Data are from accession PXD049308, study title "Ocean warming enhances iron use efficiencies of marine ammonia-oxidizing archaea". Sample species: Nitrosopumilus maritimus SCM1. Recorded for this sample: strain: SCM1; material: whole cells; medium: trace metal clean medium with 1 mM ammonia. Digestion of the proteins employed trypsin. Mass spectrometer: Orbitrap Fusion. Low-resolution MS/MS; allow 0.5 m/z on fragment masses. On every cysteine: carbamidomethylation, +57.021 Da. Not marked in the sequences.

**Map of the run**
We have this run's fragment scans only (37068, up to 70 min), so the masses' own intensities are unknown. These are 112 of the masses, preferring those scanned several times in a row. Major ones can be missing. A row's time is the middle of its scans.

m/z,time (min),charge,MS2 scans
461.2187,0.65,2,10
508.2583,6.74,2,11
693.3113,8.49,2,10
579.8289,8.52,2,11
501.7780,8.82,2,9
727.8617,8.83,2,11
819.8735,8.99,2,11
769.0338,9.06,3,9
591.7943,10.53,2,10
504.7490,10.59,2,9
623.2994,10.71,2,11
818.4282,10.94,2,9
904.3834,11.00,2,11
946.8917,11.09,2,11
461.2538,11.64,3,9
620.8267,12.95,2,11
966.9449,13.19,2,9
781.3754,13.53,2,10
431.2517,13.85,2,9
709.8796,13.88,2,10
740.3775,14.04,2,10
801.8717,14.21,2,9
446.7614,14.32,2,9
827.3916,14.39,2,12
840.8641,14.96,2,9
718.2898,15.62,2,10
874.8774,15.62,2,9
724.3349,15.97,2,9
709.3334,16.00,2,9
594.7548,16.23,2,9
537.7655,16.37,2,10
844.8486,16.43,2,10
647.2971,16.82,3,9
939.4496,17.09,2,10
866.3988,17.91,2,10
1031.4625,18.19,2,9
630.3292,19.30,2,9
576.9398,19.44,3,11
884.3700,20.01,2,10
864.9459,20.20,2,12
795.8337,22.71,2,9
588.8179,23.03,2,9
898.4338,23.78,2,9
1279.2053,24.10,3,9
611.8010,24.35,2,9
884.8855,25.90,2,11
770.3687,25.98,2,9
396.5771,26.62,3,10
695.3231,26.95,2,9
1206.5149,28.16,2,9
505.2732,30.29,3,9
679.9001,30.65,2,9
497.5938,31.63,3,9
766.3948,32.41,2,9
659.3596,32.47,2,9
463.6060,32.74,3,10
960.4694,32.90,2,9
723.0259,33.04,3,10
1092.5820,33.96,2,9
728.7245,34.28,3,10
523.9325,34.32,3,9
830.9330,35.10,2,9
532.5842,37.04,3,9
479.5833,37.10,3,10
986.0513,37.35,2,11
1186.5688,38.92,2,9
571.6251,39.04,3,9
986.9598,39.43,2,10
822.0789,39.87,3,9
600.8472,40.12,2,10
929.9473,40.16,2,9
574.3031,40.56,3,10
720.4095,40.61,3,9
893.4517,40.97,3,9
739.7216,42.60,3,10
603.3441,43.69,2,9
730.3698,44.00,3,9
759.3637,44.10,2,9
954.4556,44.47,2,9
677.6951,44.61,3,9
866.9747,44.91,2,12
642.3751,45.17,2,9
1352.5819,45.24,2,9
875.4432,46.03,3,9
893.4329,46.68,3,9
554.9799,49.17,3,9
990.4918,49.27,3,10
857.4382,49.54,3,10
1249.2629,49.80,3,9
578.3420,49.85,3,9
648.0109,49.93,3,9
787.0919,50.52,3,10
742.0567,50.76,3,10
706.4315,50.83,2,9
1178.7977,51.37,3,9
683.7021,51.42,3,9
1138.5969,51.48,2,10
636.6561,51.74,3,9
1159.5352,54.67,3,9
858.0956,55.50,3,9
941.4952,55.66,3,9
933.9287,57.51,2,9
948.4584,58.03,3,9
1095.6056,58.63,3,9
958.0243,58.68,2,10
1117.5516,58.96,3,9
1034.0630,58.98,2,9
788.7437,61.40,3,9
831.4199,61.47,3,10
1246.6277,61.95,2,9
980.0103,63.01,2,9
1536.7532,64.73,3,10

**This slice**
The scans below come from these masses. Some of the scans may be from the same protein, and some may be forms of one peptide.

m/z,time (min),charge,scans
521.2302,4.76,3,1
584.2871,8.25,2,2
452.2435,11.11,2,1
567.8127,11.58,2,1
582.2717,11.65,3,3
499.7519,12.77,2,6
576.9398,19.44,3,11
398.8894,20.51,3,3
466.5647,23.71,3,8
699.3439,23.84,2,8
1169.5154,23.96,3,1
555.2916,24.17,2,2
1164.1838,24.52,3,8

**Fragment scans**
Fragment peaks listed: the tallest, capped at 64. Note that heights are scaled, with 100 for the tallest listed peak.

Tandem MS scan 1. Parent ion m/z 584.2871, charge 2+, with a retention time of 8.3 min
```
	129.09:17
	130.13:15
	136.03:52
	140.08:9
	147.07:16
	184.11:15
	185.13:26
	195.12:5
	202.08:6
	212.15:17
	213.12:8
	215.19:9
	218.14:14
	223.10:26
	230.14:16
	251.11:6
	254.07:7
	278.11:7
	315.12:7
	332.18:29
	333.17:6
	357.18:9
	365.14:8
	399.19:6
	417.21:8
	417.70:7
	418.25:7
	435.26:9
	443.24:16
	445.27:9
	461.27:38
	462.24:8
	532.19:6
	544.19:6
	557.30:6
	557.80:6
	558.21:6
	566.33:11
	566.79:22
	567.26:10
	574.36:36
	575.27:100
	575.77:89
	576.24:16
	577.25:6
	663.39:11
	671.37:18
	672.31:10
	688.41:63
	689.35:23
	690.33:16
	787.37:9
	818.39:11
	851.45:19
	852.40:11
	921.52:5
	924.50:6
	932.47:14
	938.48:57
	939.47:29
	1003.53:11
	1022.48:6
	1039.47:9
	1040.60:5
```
Peak assignments:
y1-H2O: 129.09
imm. Y: 136.03
y1: 147.07
a2: 202.08
b2-H2O: 212.15
y2: 218.14
b2: 230.14
y3-NH3: 315.12
y3: 332.18
y7-H2O++: 417.21
y4-H2O: 443.24
y4: 461.27
y5-NH3: 557.30
a5: 566.33
y5: 574.36
precursor-H2O++: 575.27
y6-NH3: 671.37
y6-NH3 isotope: 672.31
y6: 688.41
b7-H2O: 818.39
y7: 851.45
y7 isotope: 852.40
y8-NH3: 921.52
b8-H2O: 932.47
y8: 938.48
y8 isotope: 939.47
b9-H2O: 1003.53
y9-NH3: 1022.48
y9: 1039.47
y9 isotope: 1040.60
Sequence: QTSYNLENAK, probability 99%

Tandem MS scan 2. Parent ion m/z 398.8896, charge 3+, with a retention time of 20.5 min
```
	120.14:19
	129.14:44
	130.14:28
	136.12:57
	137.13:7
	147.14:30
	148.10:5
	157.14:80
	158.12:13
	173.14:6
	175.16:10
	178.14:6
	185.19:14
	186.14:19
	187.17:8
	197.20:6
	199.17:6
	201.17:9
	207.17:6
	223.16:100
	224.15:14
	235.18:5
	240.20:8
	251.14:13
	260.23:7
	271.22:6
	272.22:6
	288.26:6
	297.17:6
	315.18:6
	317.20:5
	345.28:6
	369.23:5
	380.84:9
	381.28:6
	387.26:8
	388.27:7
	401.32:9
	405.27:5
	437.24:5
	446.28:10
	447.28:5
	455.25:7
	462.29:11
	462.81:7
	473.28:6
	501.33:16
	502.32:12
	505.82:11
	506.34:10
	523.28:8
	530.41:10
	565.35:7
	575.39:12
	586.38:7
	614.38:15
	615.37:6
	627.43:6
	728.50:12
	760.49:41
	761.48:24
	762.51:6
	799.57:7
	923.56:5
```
Peak assignments:
y1-H2O: 129.14
imm. Y: 136.12
y1: 147.14
a2: 157.14
b2: 185.19
y2: 260.23
b3: 272.22
y4++: 288.26
y6++: 380.84
y3: 446.28
y7++: 462.29
y8++: 505.82
y4: 575.39
y6: 760.49
y6 isotope: 761.48
y7: 923.56
Sequence: AISYGKEWLK, probability 99%

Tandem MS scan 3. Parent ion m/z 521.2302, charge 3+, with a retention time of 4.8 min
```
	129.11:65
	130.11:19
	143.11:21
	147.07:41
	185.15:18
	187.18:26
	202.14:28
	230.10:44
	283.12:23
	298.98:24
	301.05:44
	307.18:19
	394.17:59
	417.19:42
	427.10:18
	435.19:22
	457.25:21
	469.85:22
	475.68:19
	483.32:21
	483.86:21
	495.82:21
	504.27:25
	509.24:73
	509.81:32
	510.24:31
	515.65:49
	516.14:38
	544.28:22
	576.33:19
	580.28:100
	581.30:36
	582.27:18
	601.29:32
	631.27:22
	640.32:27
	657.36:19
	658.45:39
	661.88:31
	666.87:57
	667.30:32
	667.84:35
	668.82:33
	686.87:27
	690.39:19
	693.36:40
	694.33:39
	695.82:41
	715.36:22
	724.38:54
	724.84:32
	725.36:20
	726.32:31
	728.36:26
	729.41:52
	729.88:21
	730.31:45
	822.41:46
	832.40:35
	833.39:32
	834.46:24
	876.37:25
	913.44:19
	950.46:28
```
Peak assignments:
y1-H2O: 129.11
y1: 147.07
a2: 202.14
b2: 230.10
y2: 307.18
y3: 394.17
b7++: 435.19
b4-H2O: 457.25
y8++: 475.68
y4: 509.24
precursor-H2O+++: 515.65
y9++: 544.28
y5: 580.28
y5 isotope: 581.30
y10++: 601.29
y11++: 666.87
y6: 693.36
y12-H2O++: 715.36
y12++: 724.38
y7: 822.41
y8: 950.46
Sequence: NDMNHKEIADSCK, probability 99%

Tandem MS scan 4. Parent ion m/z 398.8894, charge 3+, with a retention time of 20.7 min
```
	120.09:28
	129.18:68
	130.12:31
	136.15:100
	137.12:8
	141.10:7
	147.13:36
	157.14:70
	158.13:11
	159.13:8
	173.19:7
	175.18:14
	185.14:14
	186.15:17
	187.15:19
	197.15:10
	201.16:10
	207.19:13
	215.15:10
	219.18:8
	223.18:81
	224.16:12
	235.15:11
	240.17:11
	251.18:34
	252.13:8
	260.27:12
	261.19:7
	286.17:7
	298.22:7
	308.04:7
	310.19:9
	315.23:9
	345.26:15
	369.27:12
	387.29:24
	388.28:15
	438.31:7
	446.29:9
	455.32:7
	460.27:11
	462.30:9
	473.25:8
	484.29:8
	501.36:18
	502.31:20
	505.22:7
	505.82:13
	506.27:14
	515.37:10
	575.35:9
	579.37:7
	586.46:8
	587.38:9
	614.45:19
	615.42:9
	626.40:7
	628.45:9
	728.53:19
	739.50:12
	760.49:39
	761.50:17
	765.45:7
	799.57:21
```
Same precursor as scan 2 and at about the same time. Shared peaks include that scan's b2, y1, y2, y3, y4, y6, y7++ and y8++.
Peak assignments:
y1-H2O: 129.18
imm. Y: 136.15
y1: 147.13
a2: 157.14
b2: 185.14
y2: 260.27
y3: 446.29
y7++: 462.30
y8++: 505.82
y4: 575.35
y6: 760.49
y6 isotope: 761.50
Sequence: AISYGKEWLK, probability 99%

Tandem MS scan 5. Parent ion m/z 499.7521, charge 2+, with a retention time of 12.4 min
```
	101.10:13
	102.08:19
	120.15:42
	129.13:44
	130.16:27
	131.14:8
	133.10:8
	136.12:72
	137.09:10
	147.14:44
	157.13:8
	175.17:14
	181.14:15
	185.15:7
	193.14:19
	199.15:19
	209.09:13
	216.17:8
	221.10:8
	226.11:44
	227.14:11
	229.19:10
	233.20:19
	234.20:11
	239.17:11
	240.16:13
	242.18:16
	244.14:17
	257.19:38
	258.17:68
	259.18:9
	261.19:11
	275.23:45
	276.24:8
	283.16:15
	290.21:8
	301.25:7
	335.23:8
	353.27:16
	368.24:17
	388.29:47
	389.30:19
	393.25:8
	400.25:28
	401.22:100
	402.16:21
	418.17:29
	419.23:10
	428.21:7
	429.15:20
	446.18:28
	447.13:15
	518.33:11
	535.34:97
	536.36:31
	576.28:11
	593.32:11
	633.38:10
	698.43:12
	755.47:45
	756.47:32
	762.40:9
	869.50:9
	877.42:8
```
Peak assignments:
a1: 102.08
imm. F: 120.15
y1-H2O: 129.13
imm. Y: 136.12
y1: 147.14
a2: 216.17
b2-H2O: 226.11
b2: 244.14
y2-H2O: 257.19
y2-NH3: 258.17
y2: 275.23
b3-H2O: 283.16
b3: 301.25
y3: 388.29
b4-H2O: 446.18
y4-NH3: 518.33
y4: 535.34
y4 isotope: 536.36
b5-H2O: 593.32
y5: 698.43
y6: 755.47
y7: 869.50
Sequence: ENGYFIQK, probability 99%

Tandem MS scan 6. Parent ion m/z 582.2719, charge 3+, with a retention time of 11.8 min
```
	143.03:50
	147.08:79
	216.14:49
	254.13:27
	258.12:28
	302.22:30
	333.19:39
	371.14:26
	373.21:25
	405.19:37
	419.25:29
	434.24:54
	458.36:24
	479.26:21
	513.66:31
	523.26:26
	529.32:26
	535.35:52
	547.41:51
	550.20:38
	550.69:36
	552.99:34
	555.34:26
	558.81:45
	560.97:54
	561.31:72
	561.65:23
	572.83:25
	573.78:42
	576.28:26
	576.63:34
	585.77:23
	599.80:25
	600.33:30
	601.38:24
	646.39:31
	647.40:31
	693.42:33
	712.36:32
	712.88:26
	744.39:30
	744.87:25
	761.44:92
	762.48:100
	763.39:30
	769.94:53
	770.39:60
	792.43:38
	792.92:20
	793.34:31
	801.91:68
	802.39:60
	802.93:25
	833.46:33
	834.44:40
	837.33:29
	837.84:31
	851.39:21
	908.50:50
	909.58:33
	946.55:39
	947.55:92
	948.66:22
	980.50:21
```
Peak assignments:
b2: 143.03
y1: 147.08
b3: 258.12
y3: 333.19
b8++: 419.25
y4: 434.24
y9++: 523.26
y5-H2O: 529.32
y5: 547.41
b10++: 550.20
y15+++: 558.81
precursor-H2O+++: 576.63
b11++: 599.80
y6: 646.39
y11++: 647.40
y13++: 744.39
y7: 761.44
y14-H2O++: 792.92
y14++: 801.91
b8: 837.33
y15++: 837.84
y8: 908.50
y8 isotope: 909.58
Sequence: AADGHTM(+15.99)HFDVITGEK, probability 99%

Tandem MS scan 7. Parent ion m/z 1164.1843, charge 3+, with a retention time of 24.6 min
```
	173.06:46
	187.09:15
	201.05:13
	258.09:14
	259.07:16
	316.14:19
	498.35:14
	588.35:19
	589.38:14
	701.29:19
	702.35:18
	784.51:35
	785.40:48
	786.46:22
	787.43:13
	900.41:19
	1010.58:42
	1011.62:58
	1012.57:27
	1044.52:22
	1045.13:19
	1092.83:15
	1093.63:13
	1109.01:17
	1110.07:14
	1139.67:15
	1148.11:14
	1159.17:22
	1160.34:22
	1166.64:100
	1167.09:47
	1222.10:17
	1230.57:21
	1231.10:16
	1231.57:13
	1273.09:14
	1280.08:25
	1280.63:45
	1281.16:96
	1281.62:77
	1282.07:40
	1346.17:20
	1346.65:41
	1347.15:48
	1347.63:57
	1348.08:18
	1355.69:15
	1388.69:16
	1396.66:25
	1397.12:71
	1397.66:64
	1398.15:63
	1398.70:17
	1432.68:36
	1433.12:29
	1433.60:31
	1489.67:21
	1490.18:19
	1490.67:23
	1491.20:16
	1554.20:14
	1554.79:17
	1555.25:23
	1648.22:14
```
Peak assignments:
a2: 173.06
b2: 201.05
b3: 258.09
b5-H2O: 498.35
y5: 588.35
b7: 701.29
y7: 784.51
b8-NH3: 785.40
b8-NH3 isotope: 786.46
y9: 1010.58
b23-H2O++: 1280.63
b13-NH3: 1388.69
y14: 1490.67
Sequence: SIGEENATMTQNECQFCHSQGAPEPVEQAIK, probability 60%

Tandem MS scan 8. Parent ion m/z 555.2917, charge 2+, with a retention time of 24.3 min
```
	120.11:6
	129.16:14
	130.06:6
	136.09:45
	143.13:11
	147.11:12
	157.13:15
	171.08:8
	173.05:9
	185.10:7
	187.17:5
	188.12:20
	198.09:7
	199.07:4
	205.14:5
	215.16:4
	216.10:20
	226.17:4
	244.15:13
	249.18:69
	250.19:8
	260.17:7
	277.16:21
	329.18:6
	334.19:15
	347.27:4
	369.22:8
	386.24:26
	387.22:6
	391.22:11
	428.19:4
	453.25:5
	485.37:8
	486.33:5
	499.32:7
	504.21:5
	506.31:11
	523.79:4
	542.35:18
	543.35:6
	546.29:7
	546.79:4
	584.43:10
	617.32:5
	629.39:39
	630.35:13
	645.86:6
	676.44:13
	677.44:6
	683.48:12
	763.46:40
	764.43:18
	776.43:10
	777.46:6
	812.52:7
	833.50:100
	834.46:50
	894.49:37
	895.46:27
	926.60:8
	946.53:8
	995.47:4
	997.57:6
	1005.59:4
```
Peak assignments:
imm. F: 120.11
y1-H2O: 157.13
a2: 249.18
b2-NH3: 260.17
b2: 277.16
b3: 334.19
y3-NH3: 369.22
y3: 386.24
y3 isotope: 387.22
a4: 453.25
y4: 485.37
y5: 542.35
y5 isotope: 543.35
precursor-H2O++: 546.29
y6: 629.39
y6 isotope: 630.35
y7: 776.43
y7 isotope: 777.46
y8: 833.50
y8 isotope: 834.46
y9: 946.53
Sequence: YLGFSGVPNR, probability 99%

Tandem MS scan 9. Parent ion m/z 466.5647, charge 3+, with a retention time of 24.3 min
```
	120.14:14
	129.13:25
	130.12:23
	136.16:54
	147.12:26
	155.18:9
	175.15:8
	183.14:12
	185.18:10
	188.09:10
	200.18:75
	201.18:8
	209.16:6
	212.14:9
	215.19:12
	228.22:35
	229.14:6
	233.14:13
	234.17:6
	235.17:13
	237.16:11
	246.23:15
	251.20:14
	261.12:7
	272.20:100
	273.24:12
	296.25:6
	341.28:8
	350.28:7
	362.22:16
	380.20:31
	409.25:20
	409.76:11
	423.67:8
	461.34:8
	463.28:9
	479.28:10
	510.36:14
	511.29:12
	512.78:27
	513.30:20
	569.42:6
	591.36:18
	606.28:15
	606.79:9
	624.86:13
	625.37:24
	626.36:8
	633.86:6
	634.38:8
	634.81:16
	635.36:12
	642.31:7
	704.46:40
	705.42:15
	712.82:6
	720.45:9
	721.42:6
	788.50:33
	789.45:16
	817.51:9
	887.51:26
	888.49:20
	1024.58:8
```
Peak assignments:
y1-H2O: 129.13
imm. Y: 136.16
y1: 147.12
y2-H2O: 228.22
a2: 233.14
y2: 246.23
b2: 261.12
y9+++: 380.20
y3: 409.25
y4: 510.36
y8++: 512.78
y9++: 569.42
y5: 625.37
y10++: 633.86
y6: 788.50
y6 isotope: 789.45
y7: 887.51
y8: 1024.58
Sequence: MEIHVYDTYVK, probability 99%

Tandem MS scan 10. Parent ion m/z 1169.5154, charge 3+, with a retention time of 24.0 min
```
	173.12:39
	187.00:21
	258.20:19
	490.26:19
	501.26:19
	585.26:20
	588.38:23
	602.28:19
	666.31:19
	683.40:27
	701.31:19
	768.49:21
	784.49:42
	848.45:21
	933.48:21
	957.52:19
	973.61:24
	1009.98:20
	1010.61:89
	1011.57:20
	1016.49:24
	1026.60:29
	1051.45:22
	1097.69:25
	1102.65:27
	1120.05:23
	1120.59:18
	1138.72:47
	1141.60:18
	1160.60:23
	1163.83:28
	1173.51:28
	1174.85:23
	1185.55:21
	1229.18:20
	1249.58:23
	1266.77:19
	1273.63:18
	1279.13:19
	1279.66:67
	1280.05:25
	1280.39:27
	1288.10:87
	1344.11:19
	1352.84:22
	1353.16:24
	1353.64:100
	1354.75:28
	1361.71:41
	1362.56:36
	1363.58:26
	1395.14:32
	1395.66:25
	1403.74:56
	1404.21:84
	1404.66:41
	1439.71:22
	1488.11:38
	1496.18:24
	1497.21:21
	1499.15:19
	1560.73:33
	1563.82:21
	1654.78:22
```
Peak assignments:
a2: 173.12
b3: 258.20
y5: 588.38
a6: 602.28
b7-H2O: 683.40
b7: 701.31
y7: 784.49
y9: 1010.61
y9 isotope: 1011.57
y11: 1138.72
b11-H2O: 1160.60
precursor-H2O+++: 1163.83
y21++: 1229.18
y12: 1266.77
y22++: 1279.66
y23-H2O++: 1344.11
y23++ or b24-H2O++: 1353.16
y13: 1353.64
y13 isotope: 1354.75
y24++: 1403.74
y26++: 1496.18
y27++: 1560.73
Sequence: SIGEENATM(+15.99)TQNECQFCHSQGAPEPVEQAIK, probability 90%

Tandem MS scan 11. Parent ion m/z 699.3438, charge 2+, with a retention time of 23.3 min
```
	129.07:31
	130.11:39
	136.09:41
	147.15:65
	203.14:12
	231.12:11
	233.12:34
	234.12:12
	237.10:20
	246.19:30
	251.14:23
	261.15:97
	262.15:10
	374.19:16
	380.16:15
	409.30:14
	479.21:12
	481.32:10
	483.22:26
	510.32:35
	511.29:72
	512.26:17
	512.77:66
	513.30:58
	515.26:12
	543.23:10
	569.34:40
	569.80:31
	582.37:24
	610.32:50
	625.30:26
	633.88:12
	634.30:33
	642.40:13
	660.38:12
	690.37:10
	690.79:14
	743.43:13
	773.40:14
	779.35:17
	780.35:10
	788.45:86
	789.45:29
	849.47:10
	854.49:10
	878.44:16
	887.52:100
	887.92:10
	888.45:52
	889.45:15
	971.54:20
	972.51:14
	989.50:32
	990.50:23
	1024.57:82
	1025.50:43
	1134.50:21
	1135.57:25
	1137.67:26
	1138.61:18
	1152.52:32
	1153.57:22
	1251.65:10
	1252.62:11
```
The same neutral mass as scan 9, in a different charge state. The peaks in common include that scan's y4, y5, y6, y7, y8, y8++, y9++ and y10++.
Peak assignments:
y1-H2O: 129.07
y1-NH3: 130.11
imm. Y: 136.09
y1: 147.15
a2: 233.12
y2: 246.19
b2: 261.15
b3: 374.19
y3: 409.30
a4: 483.22
y4: 510.32
b4: 511.29
b4 isotope: 512.26
y8++: 512.77
y9++: 569.34
a5: 582.37
b5: 610.32
y5: 625.30
y10++: 634.30
precursor-H2O++: 690.37
b6: 773.40
y6: 788.45
y6 isotope: 789.45
y7: 887.52
b8-H2O: 971.54
b8-H2O isotope: 972.51
b8: 989.50
b8 isotope: 990.50
y8: 1024.57
y8 isotope: 1025.50
b9-H2O: 1134.50
y9: 1137.67
y9 isotope: 1138.61
b9: 1152.52
b9 isotope: 1153.57
b10: 1251.65
Sequence: MEIHVYDTYVK, probability 99%

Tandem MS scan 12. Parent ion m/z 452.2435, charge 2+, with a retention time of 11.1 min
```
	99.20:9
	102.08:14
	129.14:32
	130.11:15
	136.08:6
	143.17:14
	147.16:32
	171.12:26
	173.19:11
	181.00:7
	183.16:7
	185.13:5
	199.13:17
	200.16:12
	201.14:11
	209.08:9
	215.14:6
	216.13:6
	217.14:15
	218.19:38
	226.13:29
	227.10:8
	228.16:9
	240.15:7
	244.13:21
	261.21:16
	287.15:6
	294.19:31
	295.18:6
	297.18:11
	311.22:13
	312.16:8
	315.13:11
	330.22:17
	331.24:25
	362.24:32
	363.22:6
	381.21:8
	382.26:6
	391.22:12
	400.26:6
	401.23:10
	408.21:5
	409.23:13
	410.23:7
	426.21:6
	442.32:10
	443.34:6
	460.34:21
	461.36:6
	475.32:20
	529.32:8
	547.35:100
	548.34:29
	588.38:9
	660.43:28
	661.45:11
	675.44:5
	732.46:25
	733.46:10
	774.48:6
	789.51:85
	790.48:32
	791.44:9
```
Peak assignments:
a1: 102.08
y1-H2O: 129.14
y1: 147.16
y2: 218.19
b2-H2O: 226.13
b2: 244.13
y3: 331.24
b4-H2O: 426.21
y4-H2O: 442.32
y4: 460.34
y4 isotope: 461.36
y5-H2O: 529.32
y5: 547.35
y5 isotope: 548.34
y6: 660.43
y6 isotope: 661.45
y7: 774.48
Sequence: ENISELAK, probability 99%

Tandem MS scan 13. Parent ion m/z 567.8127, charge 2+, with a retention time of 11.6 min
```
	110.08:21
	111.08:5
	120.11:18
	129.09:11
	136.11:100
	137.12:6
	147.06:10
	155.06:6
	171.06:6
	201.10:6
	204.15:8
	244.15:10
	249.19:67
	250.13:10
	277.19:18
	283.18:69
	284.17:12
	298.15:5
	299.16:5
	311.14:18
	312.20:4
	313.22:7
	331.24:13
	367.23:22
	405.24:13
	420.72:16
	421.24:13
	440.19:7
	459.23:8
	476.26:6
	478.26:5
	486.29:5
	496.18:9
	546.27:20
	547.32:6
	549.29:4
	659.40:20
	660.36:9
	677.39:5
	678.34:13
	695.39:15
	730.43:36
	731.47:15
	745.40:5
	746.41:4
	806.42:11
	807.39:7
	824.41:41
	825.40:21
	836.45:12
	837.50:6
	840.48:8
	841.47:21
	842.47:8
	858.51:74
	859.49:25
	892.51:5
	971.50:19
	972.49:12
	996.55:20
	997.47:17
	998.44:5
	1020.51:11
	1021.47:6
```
Peak assignments:
y1-H2O: 129.09
y1: 147.06
y2: 244.15
a2: 249.19
b2: 277.19
y3-H2O: 313.22
y3: 331.24
b3: 405.24
b4: 476.26
y9++: 486.29
y5: 546.27
y5 isotope: 547.32
y6: 659.40
y6 isotope: 660.36
y7: 730.43
y7 isotope: 731.47
y8-H2O: 840.48
y8-NH3: 841.47
y8-NH3 isotope: 842.47
y8: 858.51
y8 isotope: 859.49
y9 or b9-NH3: 971.50
Sequence: YIQALSQSPK, probability 99%

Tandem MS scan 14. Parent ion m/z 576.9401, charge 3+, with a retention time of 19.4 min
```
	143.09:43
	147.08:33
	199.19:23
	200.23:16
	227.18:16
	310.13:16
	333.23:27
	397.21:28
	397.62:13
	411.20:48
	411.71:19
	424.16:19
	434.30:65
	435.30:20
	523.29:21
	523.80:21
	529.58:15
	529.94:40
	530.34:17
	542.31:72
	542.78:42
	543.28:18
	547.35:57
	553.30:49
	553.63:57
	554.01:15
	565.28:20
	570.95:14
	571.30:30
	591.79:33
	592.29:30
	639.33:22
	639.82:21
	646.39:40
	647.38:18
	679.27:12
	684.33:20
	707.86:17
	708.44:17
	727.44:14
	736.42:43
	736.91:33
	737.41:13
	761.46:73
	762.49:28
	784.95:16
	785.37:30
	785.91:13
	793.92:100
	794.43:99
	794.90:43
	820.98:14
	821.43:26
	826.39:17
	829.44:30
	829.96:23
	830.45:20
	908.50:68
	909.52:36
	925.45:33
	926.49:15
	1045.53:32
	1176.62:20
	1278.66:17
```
Against scan 6, the neutral mass is about 16.00 Da lighter. Shared peaks include scan 6's y1, y3, y4, y5, y6, y7, y8 and y9++. Moved by the same mass, divided by the ion's charge: scan 6's b8 to 821.43, b8++ to 411.20, b10++ to 542.31, b11++ to 591.79, y13++ to 736.42.
Peak assignments:
b2: 143.09
y1: 147.08
y3: 333.23
b8++: 411.20
y4: 434.30
y4 isotope: 435.30
y9++: 523.29
y14+++: 529.94
y5-NH3: 530.34
b10++: 542.31
y5: 547.35
b6: 553.30
y15+++: 553.63
precursor-H2O+++: 571.30
b11++: 591.79
y11++ or b12-H2O++: 639.33
y6: 646.39
y6 isotope: 647.38
b7: 684.33
y12++: 707.86
b14++ or y13-H2O++: 727.44
y13++: 736.42
y7: 761.46
y7 isotope: 762.49
y14-H2O++: 784.95
y14++: 793.92
b8: 821.43
y15++: 829.44
y8: 908.50
y8 isotope: 909.52
y9: 1045.53
y10: 1176.62
Sequence: AADGHTMHFDVITGEK, probability 99%

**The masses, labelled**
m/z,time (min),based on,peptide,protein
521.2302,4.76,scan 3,NDMNHKEIADSCK,ParB-like partition protein (A9A2I8)
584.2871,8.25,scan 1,QTSYNLENAK,ParB-like partition protein (A9A2I8)
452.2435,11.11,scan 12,ENISELAK,ParB-like partition protein (A9A2I8)
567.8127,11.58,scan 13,YIQALSQSPK,ParB-like partition protein (A9A2I8)
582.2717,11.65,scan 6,AADGHTM(+15.99)HFDVITGEK,DUF2024 domain-containing protein (A9A1E6)
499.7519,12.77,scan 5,ENGYFIQK,DUF2024 domain-containing protein (A9A1E6)
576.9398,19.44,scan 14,AADGHTMHFDVITGEK,DUF2024 domain-containing protein (A9A1E6)
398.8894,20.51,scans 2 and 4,AISYGKEWLK,DUF2024 domain-containing protein (A9A1E6)
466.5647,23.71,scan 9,MEIHVYDTYVK,DUF2024 domain-containing protein (A9A1E6)
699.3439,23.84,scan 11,MEIHVYDTYVK,DUF2024 domain-containing protein (A9A1E6)
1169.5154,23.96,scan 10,SIGEENATM(+15.99)TQNECQFCHSQGAPEPVEQAIK,DUF2024 domain-containing protein (A9A1E6)
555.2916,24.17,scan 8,YLGFSGVPNR,ParB-like partition protein (A9A2I8)
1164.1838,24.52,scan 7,SIGEENATMTQNECQFCHSQGAPEPVEQAIK (uncertain),"DUF2024 domain-containing protein (A9A1E6), if the peptide is right"

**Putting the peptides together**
- Scans 1, 3, 8, 12 and 13: 5 peptides of ParB-like partition protein (Nmar_1331, A9A2I8). These scans cover residues 34-41, 90-99, 110-122, 147-156 and 201-210 of its 269 residues.
- Scans 2, 4, 5, 6, 9, 10, 11 and 14: 5 peptides of DUF2024 domain-containing protein (Nmar_1229, A9A1E6). These scans cover residues 1-27 and 32-80 of its 85 residues. Scan 7 may belong here too.